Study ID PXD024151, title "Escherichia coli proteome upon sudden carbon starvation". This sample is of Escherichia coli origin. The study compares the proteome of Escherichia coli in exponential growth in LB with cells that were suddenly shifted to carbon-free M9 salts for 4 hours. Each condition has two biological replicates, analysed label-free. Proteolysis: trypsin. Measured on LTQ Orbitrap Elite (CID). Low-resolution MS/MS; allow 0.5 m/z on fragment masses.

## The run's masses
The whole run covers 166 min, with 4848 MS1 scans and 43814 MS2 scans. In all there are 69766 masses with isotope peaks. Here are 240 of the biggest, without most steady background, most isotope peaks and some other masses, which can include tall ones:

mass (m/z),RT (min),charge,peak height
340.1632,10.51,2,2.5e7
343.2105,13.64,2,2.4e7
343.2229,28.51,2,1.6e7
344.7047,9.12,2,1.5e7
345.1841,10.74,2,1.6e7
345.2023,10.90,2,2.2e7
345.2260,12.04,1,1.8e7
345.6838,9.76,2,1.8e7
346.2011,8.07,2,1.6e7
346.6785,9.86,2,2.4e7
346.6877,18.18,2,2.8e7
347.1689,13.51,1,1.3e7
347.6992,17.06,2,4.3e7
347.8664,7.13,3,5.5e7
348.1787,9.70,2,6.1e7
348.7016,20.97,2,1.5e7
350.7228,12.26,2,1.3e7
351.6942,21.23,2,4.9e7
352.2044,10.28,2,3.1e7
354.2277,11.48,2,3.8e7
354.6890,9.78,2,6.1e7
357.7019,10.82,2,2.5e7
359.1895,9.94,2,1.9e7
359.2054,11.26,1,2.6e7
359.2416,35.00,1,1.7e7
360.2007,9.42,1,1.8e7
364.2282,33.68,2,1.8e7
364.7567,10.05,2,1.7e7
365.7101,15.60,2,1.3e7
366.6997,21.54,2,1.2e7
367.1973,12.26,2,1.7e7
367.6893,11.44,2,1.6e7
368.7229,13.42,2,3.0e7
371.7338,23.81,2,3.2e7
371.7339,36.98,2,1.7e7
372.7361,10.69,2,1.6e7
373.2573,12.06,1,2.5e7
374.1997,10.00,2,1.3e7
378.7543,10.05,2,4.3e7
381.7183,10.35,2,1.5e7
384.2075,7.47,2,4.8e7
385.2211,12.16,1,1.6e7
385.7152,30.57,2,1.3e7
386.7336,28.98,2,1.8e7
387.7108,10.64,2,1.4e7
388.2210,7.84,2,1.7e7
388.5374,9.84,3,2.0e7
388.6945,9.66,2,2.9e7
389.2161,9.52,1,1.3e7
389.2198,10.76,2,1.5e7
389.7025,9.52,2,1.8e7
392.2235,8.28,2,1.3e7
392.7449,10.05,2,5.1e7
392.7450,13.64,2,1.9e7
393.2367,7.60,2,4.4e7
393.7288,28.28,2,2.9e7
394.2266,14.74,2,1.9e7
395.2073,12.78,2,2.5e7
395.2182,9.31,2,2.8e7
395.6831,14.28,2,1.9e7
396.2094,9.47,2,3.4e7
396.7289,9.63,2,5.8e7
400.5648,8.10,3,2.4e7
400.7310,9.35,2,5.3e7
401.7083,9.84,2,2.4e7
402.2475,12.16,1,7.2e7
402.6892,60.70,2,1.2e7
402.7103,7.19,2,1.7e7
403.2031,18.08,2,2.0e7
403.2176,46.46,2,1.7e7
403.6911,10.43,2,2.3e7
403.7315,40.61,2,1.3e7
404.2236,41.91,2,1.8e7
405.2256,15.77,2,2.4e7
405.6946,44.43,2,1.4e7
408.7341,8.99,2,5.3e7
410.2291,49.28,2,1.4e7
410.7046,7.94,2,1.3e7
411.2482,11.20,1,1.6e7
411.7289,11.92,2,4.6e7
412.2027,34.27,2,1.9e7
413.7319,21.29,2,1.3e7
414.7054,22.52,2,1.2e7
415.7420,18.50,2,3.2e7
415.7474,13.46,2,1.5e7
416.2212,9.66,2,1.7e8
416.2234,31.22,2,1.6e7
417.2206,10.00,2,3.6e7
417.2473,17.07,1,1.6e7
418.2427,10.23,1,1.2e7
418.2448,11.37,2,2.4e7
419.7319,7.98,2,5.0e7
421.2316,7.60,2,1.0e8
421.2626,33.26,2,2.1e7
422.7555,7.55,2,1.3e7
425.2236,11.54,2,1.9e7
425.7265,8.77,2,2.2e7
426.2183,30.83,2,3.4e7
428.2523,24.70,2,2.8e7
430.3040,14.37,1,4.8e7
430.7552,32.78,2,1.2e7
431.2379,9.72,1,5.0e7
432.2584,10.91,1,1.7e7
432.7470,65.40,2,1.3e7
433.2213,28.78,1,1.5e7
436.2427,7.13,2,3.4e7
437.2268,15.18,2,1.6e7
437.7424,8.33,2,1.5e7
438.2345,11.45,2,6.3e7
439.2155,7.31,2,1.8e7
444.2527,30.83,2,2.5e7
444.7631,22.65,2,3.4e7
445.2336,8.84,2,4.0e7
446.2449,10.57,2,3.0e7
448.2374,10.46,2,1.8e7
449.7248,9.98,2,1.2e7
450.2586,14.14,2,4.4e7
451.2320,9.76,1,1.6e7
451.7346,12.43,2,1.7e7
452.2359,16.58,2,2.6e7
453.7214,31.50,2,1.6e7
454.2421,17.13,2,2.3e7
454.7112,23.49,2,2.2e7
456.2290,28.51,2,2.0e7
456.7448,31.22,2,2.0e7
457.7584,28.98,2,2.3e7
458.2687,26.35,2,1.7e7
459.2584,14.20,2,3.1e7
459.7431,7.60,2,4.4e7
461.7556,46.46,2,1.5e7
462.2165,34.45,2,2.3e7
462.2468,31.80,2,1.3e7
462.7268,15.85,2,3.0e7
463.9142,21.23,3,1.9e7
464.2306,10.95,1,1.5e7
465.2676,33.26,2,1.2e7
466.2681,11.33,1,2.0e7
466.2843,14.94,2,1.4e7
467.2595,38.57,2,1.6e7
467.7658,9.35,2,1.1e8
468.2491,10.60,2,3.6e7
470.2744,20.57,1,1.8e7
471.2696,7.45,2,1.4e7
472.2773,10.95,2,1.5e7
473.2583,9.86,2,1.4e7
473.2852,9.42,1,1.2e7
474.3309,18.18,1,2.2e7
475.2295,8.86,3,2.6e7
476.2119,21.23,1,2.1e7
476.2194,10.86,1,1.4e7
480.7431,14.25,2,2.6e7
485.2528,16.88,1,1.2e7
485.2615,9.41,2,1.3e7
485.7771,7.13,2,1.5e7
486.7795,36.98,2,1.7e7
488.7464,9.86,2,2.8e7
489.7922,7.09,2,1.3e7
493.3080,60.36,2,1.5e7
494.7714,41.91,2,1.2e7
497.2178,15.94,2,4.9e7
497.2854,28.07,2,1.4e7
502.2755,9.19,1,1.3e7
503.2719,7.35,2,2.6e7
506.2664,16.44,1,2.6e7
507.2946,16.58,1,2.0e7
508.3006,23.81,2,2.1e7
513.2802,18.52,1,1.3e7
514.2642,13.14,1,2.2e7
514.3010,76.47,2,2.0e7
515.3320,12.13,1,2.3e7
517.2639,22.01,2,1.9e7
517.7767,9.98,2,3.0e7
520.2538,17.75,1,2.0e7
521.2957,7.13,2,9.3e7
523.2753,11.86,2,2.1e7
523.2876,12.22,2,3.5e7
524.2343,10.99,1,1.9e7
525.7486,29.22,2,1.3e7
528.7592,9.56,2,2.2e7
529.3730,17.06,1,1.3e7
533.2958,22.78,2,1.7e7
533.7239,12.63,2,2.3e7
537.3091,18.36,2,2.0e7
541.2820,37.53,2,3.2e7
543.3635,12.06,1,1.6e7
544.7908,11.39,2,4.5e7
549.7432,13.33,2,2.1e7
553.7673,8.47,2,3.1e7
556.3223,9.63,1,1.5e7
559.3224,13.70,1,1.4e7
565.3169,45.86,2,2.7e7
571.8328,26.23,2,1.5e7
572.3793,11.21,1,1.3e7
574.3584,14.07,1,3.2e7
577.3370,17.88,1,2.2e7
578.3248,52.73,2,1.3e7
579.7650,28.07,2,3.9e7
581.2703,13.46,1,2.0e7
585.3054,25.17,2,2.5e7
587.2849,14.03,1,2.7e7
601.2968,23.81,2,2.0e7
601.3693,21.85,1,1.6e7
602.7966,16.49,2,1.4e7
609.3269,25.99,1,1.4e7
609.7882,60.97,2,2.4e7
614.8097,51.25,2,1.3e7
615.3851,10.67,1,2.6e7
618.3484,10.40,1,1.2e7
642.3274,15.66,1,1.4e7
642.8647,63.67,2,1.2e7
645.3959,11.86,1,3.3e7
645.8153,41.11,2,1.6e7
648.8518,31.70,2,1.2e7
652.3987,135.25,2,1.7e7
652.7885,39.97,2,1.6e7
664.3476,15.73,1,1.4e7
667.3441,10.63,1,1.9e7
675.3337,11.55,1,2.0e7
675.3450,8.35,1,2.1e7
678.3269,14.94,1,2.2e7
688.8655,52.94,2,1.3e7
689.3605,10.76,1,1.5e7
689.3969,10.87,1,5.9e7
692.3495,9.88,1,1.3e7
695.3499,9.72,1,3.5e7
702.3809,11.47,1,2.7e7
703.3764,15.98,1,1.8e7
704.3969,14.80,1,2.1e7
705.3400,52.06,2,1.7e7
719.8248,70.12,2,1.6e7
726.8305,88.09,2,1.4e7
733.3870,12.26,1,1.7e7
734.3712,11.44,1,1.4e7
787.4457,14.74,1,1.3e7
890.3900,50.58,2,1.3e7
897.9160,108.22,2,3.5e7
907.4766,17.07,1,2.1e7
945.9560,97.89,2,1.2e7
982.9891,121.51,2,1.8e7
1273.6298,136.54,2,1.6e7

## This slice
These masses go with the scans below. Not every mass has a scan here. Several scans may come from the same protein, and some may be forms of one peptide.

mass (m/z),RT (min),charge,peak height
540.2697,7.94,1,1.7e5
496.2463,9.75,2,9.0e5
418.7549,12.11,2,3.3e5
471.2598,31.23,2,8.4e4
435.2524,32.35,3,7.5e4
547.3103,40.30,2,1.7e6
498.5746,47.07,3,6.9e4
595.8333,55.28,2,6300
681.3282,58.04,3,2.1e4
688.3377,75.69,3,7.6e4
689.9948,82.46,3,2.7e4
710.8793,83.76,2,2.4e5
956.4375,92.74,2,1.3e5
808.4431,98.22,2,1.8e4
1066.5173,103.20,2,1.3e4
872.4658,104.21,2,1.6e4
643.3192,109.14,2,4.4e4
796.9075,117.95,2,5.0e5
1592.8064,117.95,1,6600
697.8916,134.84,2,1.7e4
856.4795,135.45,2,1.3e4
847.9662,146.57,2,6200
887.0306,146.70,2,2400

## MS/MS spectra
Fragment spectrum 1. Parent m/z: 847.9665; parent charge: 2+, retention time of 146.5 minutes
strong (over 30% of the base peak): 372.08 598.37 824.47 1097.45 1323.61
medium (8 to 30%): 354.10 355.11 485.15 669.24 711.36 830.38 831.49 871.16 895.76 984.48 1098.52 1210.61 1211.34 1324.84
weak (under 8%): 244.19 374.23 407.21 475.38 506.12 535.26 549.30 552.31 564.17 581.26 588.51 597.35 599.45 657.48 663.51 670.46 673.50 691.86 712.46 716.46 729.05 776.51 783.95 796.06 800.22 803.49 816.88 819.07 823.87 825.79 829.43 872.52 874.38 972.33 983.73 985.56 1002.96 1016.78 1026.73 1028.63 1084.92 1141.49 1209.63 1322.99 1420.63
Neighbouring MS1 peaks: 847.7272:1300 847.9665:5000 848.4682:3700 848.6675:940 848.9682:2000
Suggested sequence: (-17.03)-QQLSNDMALILLQPK
Assignment confidence: near certain, 99%
Runners-up: none
Annotation: [(244.19, "y2"), (372.08, "y3"), (485.15, "y4"), (598.37, "y5"), (711.36, "y6"), (824.47, "y7"), (895.76, "y8"), (1026.73, "y9"), (1141.49, "y10"), (669.24, "b6"), (800.22, "b7"), (871.16, "b8"), (984.48, "b9"), (1097.45, "b10"), (1210.61, "b11"), (1323.61, "b12"), (354.10, "y3-H2O"), (355.11, "y3-NH3"), (581.26, "y5-NH3"), (599.45, "y5 isotope"), (712.46, "y6 isotope"), (985.56, "b9 isotope"), (1098.52, "b10 isotope")]

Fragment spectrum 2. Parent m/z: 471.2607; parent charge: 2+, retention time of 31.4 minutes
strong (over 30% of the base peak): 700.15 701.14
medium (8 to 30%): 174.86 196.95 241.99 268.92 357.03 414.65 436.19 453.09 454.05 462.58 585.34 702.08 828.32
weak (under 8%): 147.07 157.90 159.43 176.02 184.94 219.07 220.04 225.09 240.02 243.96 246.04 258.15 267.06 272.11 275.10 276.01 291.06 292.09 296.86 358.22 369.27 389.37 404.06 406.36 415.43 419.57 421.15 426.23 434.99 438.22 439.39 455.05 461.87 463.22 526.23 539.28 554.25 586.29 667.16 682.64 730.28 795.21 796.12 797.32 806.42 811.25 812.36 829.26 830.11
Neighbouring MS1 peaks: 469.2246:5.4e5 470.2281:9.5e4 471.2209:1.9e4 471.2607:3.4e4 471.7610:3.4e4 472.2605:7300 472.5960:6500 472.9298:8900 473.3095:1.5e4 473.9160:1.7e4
Suggested sequence: IKDFYQK
Assignment confidence: near certain, 99%
Runners-up: none
Annotation: [(147.07, "y1"), (275.10, "y2"), (438.22, "y3"), (585.34, "y4"), (700.15, "y5"), (828.32, "y6"), (414.65, "y6^2"), (241.99, "b2"), (357.03, "b3"), (667.16, "b5"), (795.21, "b6"), (421.15, "y3-NH3"), (811.25, "y6-NH3"), (225.09, "b2-NH3"), (586.29, "y4 isotope"), (701.14, "y5 isotope"), (829.26, "y6 isotope")]

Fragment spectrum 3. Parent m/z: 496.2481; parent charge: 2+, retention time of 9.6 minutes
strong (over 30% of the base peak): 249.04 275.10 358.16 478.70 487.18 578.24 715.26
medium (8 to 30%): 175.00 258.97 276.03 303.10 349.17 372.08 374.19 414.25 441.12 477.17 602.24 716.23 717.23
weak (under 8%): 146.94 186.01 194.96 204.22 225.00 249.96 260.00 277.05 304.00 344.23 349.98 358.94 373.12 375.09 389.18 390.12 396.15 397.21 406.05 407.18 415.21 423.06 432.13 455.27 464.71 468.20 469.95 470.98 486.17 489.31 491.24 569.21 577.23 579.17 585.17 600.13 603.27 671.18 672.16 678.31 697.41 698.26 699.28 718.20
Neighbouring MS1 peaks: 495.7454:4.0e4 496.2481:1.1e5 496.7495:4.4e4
Suggested sequence: YIHSTDAGK
Assignment confidence: near certain, 99%
Runners-up: none
Annotation: [(275.10, "y3"), (491.24, "y5"), (578.24, "y6"), (715.26, "y7"), (358.16, "y7^2"), (602.24, "b5"), (717.23, "b6"), (186.01, "y2-H2O"), (372.08, "y4-H2O"), (349.17, "y7-H2O^2"), (258.97, "b2-H2O"), (396.15, "b3-H2O"), (699.28, "b6-H2O"), (249.04, "a2"), (414.25, "b3 or b8-H2O^2"), (487.18, "precursor-H2O^2"), (579.17, "y6 isotope"), (603.27, "b5 isotope"), (716.23, "y7 isotope"), (718.20, "b6 isotope")]

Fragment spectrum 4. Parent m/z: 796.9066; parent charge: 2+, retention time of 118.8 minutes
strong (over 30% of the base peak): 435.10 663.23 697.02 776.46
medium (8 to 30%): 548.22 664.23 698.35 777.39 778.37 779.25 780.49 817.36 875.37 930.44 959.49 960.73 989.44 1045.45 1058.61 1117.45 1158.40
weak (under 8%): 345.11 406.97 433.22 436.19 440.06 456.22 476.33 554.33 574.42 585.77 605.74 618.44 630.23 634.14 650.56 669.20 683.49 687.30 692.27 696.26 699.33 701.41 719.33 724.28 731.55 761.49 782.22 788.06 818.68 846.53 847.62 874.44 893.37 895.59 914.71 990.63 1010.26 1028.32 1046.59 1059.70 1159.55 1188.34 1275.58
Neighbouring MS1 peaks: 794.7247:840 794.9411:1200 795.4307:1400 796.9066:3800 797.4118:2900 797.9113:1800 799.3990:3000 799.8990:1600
Suggested sequence: FGLSAQNVLDIC(+57.02)QK
Assignment confidence: very likely, 90%
Runners-up: none
Annotation: [(435.10, "y3"), (548.22, "y4"), (663.23, "y5"), (776.46, "y6"), (875.37, "y7"), (989.44, "y8"), (1117.45, "y9"), (1275.58, "y11"), (817.36, "b8"), (930.44, "b9"), (1045.45, "b10"), (1158.40, "b11"), (436.19, "y3 isotope"), (664.23, "y5 isotope"), (777.39, "y6 isotope"), (990.63, "y8 isotope"), (1046.59, "b10 isotope"), (1159.55, "b11 isotope")]

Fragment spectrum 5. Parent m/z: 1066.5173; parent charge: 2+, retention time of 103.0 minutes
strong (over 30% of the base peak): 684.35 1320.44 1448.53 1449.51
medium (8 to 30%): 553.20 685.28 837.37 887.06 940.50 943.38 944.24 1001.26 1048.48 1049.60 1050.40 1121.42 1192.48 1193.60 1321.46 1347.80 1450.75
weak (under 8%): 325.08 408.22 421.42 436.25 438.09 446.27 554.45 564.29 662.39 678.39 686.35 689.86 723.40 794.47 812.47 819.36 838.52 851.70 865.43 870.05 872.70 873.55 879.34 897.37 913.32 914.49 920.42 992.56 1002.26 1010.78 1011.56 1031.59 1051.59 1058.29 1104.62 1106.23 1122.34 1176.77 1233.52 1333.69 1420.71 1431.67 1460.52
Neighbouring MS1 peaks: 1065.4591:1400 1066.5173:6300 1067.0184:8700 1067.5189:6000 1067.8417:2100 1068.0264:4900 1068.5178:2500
Suggested sequence: (+27.99)-VYAGNEHNHAAQQPQVLDI
Assignment confidence: likely, 80%
Runners-up: none
Annotation: [(684.35, "y6"), (812.47, "y7"), (940.50, "y8"), (1011.56, "y9"), (1333.69, "y12"), (913.32, "b8"), (1121.42, "b10"), (1192.48, "b11"), (1320.44, "b12"), (1448.53, "b13"), (837.37, "b15^2"), (887.06, "b16^2"), (943.38, "b17^2"), (1001.26, "b18^2"), (794.47, "y7-H2O"), (1431.67, "b13-NH3"), (685.28, "y6 isotope"), (1122.34, "b10 isotope"), (1193.60, "b11 isotope"), (1321.46, "b12 isotope"), (1449.51, "b13 isotope")]

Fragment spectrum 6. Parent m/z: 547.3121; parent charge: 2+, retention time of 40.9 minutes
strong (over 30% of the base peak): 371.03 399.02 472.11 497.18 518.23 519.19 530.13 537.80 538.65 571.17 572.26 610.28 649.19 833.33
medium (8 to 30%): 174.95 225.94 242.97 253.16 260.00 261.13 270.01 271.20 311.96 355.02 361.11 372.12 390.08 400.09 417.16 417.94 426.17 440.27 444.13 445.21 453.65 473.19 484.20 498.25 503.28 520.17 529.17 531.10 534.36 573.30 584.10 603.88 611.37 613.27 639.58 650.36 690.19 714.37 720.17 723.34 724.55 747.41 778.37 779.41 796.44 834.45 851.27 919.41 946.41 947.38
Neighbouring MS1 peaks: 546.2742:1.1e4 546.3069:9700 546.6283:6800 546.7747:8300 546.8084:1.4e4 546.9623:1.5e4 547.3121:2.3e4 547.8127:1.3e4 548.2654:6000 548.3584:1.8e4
Suggested sequence: LEQILGQHR
Assignment confidence: near certain, 99%
Runners-up: none
Annotation: [(174.95, "y1"), (311.96, "y2"), (440.27, "y3"), (497.18, "y4"), (610.28, "y5"), (723.34, "y6"), (851.27, "y7"), (426.17, "y7^2"), (242.97, "b2"), (371.03, "b3"), (484.20, "b4"), (919.41, "b8"), (372.12, "b3 isotope"), (498.25, "y4 isotope"), (611.37, "y5 isotope")]

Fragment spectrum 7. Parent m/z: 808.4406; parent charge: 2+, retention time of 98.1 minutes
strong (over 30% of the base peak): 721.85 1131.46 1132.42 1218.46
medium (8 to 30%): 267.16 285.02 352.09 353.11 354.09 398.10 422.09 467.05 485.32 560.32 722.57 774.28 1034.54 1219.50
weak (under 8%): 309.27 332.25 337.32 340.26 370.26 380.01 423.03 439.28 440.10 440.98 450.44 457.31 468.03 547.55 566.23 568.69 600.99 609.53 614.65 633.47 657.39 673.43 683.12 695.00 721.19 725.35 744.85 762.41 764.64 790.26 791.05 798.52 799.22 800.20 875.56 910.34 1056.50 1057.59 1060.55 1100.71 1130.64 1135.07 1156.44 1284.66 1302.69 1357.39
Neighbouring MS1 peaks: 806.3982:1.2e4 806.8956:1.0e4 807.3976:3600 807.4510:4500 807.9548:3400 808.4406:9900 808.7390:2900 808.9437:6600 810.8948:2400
Suggested sequence: LNGISPPYTIEVGQK
Assignment confidence: near certain, 99%
Runners-up: none
Annotation: [(332.25, "y3"), (560.32, "y5"), (673.43, "y6"), (774.28, "y7"), (1034.54, "y9"), (1131.46, "y10"), (566.23, "y10^2"), (1218.46, "y11"), (695.00, "y13^2"), (285.02, "b3"), (398.10, "b4"), (485.32, "b5"), (1056.50, "b10"), (1284.66, "b12"), (267.16, "b3-H2O"), (467.05, "b5-H2O"), (370.26, "a4"), (457.31, "a5"), (1057.59, "b10 isotope"), (1132.42, "y10 isotope"), (1219.50, "y11 isotope")]

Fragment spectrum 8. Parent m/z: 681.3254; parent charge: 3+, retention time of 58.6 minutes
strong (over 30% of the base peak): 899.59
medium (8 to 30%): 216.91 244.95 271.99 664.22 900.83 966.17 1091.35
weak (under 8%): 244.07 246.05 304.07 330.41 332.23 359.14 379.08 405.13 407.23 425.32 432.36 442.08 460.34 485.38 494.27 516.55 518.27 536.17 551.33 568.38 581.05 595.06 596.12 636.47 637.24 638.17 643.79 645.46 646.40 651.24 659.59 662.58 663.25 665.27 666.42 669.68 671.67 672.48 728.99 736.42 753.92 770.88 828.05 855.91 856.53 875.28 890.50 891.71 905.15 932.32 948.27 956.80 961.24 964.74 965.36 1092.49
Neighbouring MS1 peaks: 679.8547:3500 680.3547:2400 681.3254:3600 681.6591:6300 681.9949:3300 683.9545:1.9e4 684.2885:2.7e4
Suggested sequence: IMSGNSETETQEVGFKER
Assignment confidence: very likely, 90%
Runners-up: none
Annotation: [(432.36, "y3"), (216.91, "y3^2"), (636.47, "y5"), (855.91, "y15^2"), (899.59, "y16^2"), (244.95, "b2"), (332.23, "b3")]

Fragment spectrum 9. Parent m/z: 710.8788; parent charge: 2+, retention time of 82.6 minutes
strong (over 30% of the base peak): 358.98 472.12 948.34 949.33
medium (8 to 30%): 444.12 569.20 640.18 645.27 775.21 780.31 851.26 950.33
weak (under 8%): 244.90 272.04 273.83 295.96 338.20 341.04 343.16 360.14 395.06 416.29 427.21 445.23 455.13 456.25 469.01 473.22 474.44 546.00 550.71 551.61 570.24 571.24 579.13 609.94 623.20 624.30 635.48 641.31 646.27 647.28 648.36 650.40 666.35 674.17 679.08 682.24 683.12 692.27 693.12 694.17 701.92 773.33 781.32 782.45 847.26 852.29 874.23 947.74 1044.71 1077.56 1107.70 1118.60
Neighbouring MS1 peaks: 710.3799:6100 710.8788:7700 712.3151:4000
Suggested sequence: LMNLPAPNPEAPR as its M+1 isotope
Assignment confidence: very likely, 90%
Runners-up: none
Annotation: [(272.04, "y2"), (343.16, "y3"), (780.31, "y7"), (948.34, "y9"), (244.90, "b2"), (358.98, "b3"), (640.18, "b6"), (341.04, "b3-H2O"), (623.20, "b6-NH3"), (444.12, "a4"), (472.12, "y4 or b4"), (569.20, "y5 or b5"), (645.27, "y12-H2O^2 or y12-NH3^2"), (851.26, "y8 or b8"), (360.14, "b3 isotope"), (641.31, "b6 isotope"), (781.32, "y7 isotope"), (949.33, "y9 isotope")]

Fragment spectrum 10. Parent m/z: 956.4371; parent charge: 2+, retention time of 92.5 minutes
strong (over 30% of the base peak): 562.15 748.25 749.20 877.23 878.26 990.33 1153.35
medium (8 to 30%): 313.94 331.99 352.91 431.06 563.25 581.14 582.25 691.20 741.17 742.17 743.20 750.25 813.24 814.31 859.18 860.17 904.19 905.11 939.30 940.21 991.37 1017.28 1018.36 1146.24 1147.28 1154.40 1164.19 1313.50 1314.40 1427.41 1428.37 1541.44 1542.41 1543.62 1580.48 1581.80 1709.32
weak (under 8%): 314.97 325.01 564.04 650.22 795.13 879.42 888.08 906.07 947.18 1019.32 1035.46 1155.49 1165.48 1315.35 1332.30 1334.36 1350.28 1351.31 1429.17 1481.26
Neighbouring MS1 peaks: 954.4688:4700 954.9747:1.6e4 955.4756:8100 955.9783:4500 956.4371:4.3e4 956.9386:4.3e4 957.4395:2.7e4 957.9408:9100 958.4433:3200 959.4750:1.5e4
Suggested sequence: EAGINNC(+57.02)YLEGEMVQGK
Assignment confidence: near certain, 99%
Runners-up: none
Annotation: [(331.99, "y3"), (431.06, "y4"), (562.15, "y5"), (691.20, "y6"), (748.25, "y7"), (877.23, "y8"), (990.33, "y9"), (1153.35, "y10"), (1313.50, "y11"), (1427.41, "y12"), (1541.44, "y13"), (1035.46, "b9"), (1164.19, "b10"), (1350.28, "b12"), (1580.48, "b14"), (313.94, "y3-H2O"), (859.18, "y8-H2O"), (860.17, "y8-NH3"), (352.91, "b4-H2O"), (581.14, "b6-H2O"), (741.17, "b7-H2O"), (904.19, "b8-H2O"), (905.11, "b8-NH3"), (1017.28, "b9-H2O"), (1146.24, "b10-H2O"), (1147.28, "b10-NH3"), (1332.30, "b12-H2O"), (947.18, "precursor-H2O^2"), (563.25, "y5 isotope"), (749.20, "y7 isotope"), (878.26, "y8 isotope"), (906.07, "b8-NH3 isotope"), (991.37, "y9 isotope"), (1154.40, "y10 isotope"), (1314.40, "y11 isotope"), (1428.37, "y12 isotope"), (1542.41, "y13 isotope")]

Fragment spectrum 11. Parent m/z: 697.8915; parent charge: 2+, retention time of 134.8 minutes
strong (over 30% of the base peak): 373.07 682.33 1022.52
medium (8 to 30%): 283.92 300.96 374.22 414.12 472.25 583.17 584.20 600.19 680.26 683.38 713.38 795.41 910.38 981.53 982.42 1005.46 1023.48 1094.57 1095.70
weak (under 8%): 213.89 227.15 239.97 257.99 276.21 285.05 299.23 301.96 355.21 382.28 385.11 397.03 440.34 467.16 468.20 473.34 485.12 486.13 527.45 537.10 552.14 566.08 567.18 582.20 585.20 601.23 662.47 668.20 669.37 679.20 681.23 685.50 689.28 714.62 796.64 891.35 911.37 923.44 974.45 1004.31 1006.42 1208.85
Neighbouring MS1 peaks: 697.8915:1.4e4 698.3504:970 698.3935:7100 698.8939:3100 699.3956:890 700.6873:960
Suggested sequence: WNLADLPIVPEK
Assignment confidence: near certain, 99%
Runners-up: none
Annotation: [(276.21, "y2"), (373.07, "y3"), (472.25, "y4"), (682.33, "y6"), (795.41, "y7"), (910.38, "y8"), (981.53, "y9"), (1094.57, "y10"), (300.96, "b2"), (414.12, "b3"), (485.12, "b4"), (600.19, "b5"), (713.38, "b6"), (923.44, "b8"), (1022.52, "b9"), (257.99, "y2-H2O"), (355.21, "y3-H2O"), (283.92, "b2-NH3"), (397.03, "b3-NH3"), (467.16, "b4-H2O"), (468.20, "b4-NH3"), (582.20, "b5-H2O"), (583.17, "b5-NH3"), (1005.46, "b9-NH3"), (374.22, "y3 isotope"), (473.34, "y4 isotope"), (486.13, "b4 isotope"), (584.20, "b5-NH3 isotope"), (601.23, "b5 isotope"), (683.38, "y6 isotope"), (911.37, "y8 isotope"), (982.42, "y9 isotope"), (1006.42, "b9-NH3 isotope"), (1023.48, "b9 isotope"), (1095.70, "y10 isotope")]

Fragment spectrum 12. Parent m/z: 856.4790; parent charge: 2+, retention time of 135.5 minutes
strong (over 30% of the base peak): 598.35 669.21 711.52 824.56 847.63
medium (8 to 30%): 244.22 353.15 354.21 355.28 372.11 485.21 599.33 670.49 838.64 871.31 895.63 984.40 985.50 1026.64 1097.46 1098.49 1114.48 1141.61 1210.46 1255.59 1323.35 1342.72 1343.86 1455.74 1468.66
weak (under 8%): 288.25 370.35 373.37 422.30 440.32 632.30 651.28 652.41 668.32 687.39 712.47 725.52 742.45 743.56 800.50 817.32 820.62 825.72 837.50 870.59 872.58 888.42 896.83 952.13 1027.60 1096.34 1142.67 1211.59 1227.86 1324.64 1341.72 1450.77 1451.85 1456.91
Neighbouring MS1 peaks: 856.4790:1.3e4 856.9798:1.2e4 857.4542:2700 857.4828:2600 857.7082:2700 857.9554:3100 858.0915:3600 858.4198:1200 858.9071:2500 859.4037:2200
Compared with scan 1, the neutral mass is about 17.03 Da heavier. Shared peaks include that scan's y3, y4, y5, y6, y7, y8, y9 and y10. Moved by the same mass: that scan's b7 to 817.32, b8 to 888.42, b10 to 1114.48.
Suggested sequence: QQLSNDMALILLQPK
Assignment confidence: near certain, 99%
Runners-up: none
Annotation: [(244.22, "y2"), (372.11, "y3"), (485.21, "y4"), (598.35, "y5"), (711.52, "y6"), (824.56, "y7"), (895.63, "y8"), (1026.64, "y9"), (1141.61, "y10"), (1255.59, "y11"), (1342.72, "y12"), (1455.74, "y13"), (817.32, "b7"), (888.42, "b8"), (1114.48, "b10"), (1468.66, "b13"), (354.21, "y3-H2O"), (1324.64, "y12-H2O"), (353.15, "b3-NH3"), (440.32, "b4-NH3"), (668.32, "b6-H2O"), (669.21, "b6-NH3"), (871.31, "b8-NH3"), (984.40, "b9-NH3"), (1097.46, "b10-NH3"), (1450.77, "b13-H2O"), (847.63, "precursor-H2O^2"), (599.33, "y5 isotope"), (712.47, "y6 isotope"), (825.72, "y7 isotope"), (985.50, "b9-NH3 isotope"), (1027.60, "y9 isotope"), (1098.49, "b10-NH3 isotope"), (1142.67, "y10 isotope"), (1343.86, "y12 isotope"), (1456.91, "y13 isotope")]

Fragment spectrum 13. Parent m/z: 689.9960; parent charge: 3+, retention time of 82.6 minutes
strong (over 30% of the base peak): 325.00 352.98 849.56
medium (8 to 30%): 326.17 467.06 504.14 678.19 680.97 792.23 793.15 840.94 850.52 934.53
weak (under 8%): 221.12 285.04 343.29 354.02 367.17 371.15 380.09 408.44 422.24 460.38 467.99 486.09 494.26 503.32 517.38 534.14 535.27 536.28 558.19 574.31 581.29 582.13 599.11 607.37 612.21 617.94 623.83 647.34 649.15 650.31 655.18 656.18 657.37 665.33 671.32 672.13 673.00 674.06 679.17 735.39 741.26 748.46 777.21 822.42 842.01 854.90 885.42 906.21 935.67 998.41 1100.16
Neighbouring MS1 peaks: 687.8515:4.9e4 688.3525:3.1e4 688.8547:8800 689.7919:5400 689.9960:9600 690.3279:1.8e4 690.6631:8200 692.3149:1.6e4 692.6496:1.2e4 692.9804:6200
Suggested sequence: EAGINNC(+57.02)YLEGEMVQGKR
Assignment confidence: very likely, 90%
Runners-up: none
Annotation: [(517.38, "y9^2"), (735.39, "y12^2"), (792.23, "y13^2"), (849.56, "y14^2"), (934.53, "y16^2"), (371.15, "b4"), (467.06, "b5-H2O"), (581.29, "b6-H2O"), (582.13, "b6-H2O isotope")]

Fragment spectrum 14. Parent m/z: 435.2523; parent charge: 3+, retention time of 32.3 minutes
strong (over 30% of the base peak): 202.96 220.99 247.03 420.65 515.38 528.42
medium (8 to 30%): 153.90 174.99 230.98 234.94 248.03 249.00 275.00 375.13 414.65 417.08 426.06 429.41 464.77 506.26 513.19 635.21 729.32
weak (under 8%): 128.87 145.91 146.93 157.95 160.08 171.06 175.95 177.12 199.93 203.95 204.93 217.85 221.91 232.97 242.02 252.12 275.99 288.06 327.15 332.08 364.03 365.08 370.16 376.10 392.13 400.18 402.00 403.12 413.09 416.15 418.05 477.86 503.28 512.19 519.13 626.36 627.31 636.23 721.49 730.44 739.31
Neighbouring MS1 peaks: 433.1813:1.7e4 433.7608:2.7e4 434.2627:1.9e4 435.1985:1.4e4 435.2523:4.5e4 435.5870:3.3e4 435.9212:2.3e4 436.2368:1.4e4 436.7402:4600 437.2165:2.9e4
Suggested sequence: (+26.02)-TFTAKPETVKR
Assignment confidence: toss-up, 50%
Runners-up: none
Annotation: [(174.99, "y1"), (503.28, "y4"), (729.32, "y6"), (365.08, "y6^2"), (464.77, "y8^2"), (515.38, "y9^2"), (275.00, "b2"), (506.26, "y9-H2O^2"), (247.03, "a2"), (730.44, "y6 isotope")]

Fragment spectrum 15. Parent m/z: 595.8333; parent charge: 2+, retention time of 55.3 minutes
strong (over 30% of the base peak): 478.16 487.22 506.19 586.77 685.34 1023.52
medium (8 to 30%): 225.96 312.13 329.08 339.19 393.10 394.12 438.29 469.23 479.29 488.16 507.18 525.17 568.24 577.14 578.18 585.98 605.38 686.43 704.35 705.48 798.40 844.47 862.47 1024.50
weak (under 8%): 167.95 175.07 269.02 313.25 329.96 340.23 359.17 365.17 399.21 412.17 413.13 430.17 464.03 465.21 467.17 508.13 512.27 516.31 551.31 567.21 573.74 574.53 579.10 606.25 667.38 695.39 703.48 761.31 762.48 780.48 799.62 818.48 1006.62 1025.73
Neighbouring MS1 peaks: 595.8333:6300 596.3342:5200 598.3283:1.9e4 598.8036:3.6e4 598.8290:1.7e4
Suggested sequence: TGLAYVRGPEK
Assignment confidence: toss-up, 45%
Runners-up: none
Annotation: [(430.17, "y4"), (685.34, "y6"), (506.19, "b5"), (605.38, "b6"), (761.31, "b7"), (818.48, "b8"), (412.17, "y4-H2O"), (568.24, "y5-H2O"), (667.38, "y6-H2O"), (586.77, "precursor-H2O^2"), (606.25, "b6 isotope"), (686.43, "y6 isotope")]

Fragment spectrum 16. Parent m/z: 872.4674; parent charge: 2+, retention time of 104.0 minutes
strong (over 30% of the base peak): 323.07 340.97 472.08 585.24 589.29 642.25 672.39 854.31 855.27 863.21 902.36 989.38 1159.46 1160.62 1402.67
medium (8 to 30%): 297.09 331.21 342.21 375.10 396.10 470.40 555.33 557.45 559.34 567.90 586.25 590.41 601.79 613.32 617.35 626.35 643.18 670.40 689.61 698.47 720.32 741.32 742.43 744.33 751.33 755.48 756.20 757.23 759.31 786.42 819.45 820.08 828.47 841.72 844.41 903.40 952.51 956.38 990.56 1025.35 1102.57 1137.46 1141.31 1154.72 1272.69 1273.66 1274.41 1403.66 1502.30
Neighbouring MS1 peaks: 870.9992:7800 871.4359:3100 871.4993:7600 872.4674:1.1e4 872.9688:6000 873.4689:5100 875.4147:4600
Suggested sequence: (-17.03)-QTQMIGLSPGMTQLKK
Assignment confidence: very likely, 90%
Runners-up: none
Annotation: [(617.35, "y5"), (902.36, "y8"), (989.38, "y9"), (1102.57, "y10"), (1159.46, "y11"), (1272.69, "y12"), (340.97, "b3"), (472.08, "b4"), (585.24, "b5"), (642.25, "b6"), (755.48, "b7"), (323.07, "b3-H2O"), (863.21, "precursor-H2O^2"), (643.18, "b6 isotope"), (903.40, "y8 isotope"), (990.56, "y9 isotope"), (1160.62, "y11 isotope"), (1273.66, "y12 isotope")]

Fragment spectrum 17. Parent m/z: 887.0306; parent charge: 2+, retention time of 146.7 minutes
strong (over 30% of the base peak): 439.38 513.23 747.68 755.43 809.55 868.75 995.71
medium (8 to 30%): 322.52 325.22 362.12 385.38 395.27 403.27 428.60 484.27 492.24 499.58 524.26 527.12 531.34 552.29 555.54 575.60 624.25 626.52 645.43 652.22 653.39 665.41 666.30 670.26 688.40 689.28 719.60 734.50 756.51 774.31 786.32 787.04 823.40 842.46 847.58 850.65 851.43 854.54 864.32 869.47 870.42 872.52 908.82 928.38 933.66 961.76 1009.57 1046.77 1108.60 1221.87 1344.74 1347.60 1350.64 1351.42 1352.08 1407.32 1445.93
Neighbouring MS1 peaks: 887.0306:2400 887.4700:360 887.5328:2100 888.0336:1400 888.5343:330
Suggested sequence: ILPVELISVDSALIYK
Assignment confidence: very likely, 90%
Runners-up: none
Annotation: [(809.55, "y7"), (908.82, "y8"), (995.71, "y9"), (1108.60, "y10"), (1221.87, "y11"), (774.31, "y14^2"), (552.29, "b5"), (665.41, "b6"), (847.58, "b8-H2O"), (1445.93, "b14-H2O"), (395.27, "a4"), (1350.64, "y12 or b13")]

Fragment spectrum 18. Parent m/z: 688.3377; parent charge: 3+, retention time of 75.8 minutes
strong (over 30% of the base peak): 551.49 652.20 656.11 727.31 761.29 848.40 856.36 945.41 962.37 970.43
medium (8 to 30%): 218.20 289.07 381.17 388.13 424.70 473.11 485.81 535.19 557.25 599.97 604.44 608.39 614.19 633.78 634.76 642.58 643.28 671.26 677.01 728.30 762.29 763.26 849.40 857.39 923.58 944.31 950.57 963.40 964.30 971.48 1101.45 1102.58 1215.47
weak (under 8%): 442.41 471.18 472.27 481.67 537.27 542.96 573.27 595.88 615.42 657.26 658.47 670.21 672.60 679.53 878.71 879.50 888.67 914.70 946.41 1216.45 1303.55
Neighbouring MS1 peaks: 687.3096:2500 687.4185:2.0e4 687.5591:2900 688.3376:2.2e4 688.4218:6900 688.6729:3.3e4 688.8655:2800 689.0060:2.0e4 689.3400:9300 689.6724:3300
Suggested sequence: RIVIGWMDMWESPMPSK
Assignment confidence: toss-up, 40%
Runners-up: none
Annotation: [(388.13, "y7^2"), (604.44, "y10^2"), (670.21, "y11^2"), (856.36, "b7"), (551.49, "b9^2"), (542.96, "b9-H2O^2"), (857.39, "b7 isotope")]

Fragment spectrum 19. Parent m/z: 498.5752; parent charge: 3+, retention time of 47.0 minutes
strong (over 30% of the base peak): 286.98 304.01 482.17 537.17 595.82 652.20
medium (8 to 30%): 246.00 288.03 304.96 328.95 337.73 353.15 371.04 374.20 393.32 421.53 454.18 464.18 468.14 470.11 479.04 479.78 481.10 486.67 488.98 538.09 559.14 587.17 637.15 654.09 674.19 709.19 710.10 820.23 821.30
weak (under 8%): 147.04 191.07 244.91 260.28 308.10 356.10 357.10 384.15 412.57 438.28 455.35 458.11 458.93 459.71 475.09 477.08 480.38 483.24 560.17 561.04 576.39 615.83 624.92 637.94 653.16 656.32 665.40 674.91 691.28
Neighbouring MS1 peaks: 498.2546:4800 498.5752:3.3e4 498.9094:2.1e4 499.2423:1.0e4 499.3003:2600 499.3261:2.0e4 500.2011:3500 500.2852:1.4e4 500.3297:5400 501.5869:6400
Suggested sequence: LYDSEGTPAWQAR
Assignment confidence: very likely, 90%
Runners-up: none
Annotation: [(246.00, "y2"), (374.20, "y3"), (479.04, "b4"), (468.14, "b9^2"), (357.10, "y3-NH3")]

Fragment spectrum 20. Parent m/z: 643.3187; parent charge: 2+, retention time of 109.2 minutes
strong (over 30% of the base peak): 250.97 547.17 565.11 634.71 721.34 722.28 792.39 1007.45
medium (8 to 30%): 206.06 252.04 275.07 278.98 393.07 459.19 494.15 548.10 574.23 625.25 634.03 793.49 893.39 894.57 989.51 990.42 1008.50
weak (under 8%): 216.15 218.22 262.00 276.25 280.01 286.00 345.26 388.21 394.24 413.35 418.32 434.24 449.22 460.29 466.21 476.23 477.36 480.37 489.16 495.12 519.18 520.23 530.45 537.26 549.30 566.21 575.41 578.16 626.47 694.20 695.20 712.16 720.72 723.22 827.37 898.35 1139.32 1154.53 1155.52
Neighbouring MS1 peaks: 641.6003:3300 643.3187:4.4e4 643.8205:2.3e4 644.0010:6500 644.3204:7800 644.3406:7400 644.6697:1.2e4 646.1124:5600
Suggested sequence: MFNTAFDALGAK
Assignment confidence: near certain, 99%
Runners-up: none
Annotation: [(275.07, "y3"), (388.21, "y4"), (459.19, "y5"), (574.23, "y6"), (721.34, "y7"), (792.39, "y8"), (893.39, "y9"), (1007.45, "y10"), (1154.53, "y11"), (278.98, "b2"), (393.07, "b3"), (494.15, "b4"), (565.11, "b5"), (712.16, "b6"), (827.37, "b7"), (898.35, "b8"), (1139.32, "b11"), (989.51, "y10-H2O"), (476.23, "b4-H2O"), (547.17, "b5-H2O"), (694.20, "b6-H2O"), (250.97, "a2"), (466.21, "a4"), (537.26, "a5"), (634.71, "precursor-H2O^2"), (394.24, "b3 isotope"), (460.29, "y5 isotope"), (495.12, "b4 isotope"), (566.21, "b5 isotope"), (575.41, "y6 isotope"), (722.28, "y7 isotope"), (793.49, "y8 isotope"), (894.57, "y9 isotope"), (1008.50, "y10 isotope"), (1155.52, "y11 isotope")]

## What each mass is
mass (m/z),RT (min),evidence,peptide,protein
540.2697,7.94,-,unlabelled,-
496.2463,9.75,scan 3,YIHSTDAGK,topB
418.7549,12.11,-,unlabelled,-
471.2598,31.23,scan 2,IKDFYQK,yhjJ
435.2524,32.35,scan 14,(+26.02)-TFTAKPETVKR (only a guess),"rplM, if the peptide is right"
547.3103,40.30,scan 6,LEQILGQHR,yqjG
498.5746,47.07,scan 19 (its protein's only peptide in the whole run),LYDSEGTPAWQAR,site-specific DNA-methyltransferase (adenine-specific) (Q8XC72) (rests on one peptide)
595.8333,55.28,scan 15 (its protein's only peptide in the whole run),TGLAYVRGPEK (only a guess),"Uncharacterized protein (A0AAN1E1F0), if the peptide is right (rests on one peptide)"
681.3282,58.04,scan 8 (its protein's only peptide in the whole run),IMSGNSETETQEVGFKER,gatR (rests on one peptide)
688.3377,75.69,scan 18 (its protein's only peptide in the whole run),RIVIGWMDMWESPMPSK (only a guess),"Sucrose-6-phosphate hydrolase (A0AAN1E2M3), if the peptide is right (rests on one peptide)"
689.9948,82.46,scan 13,EAGINNC(+57.02)YLEGEMVQGKR,srmB
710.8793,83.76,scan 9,LMNLPAPNPEAPR as its M+1 isotope,accD
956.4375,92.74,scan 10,EAGINNC(+57.02)YLEGEMVQGK,srmB
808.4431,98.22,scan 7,LNGISPPYTIEVGQK,ygeR
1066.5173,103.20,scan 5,(+27.99)-VYAGNEHNHAAQQPQVLDI (uncertain),"rplM, if the peptide is right"
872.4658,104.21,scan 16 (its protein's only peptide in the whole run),(-17.03)-QTQMIGLSPGMTQLKK,norR (rests on one peptide)
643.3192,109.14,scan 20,MFNTAFDALGAK,yqjG
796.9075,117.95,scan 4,FGLSAQNVLDIC(+57.02)QK,topB
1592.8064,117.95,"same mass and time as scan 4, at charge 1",FGLSAQNVLDIC(+57.02)QK,topB
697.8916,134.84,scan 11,WNLADLPIVPEK,topB
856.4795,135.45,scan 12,QQLSNDMALILLQPK,yhjJ
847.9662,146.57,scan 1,(-17.03)-QQLSNDMALILLQPK,yhjJ
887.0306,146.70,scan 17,ILPVELISVDSALIYK,miaA

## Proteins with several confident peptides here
- Scans 1, 2 and 12: 2 peptides of Protein YhjJ (yhjJ, P37648). These scans cover residues 205-211 and 439-453 of its 498 residues.
- Scans 3, 4 and 11: 3 peptides of DNA topoisomerase 3 (topB, P14294). These scans cover residues 61-72, 305-318 and 547-555 of its 653 residues.
- Scans 6 and 20: 2 peptides of Glutathionyl-hydroquinone reductase YqjG (yqjG, P42620). These scans cover residues 155-166 and 220-228 of its 328 residues.
- Scans 10 and 13: 2 peptides of ATP-dependent RNA helicase SrmB (srmB, P21507). These scans cover residues 270-287 of its 444 residues.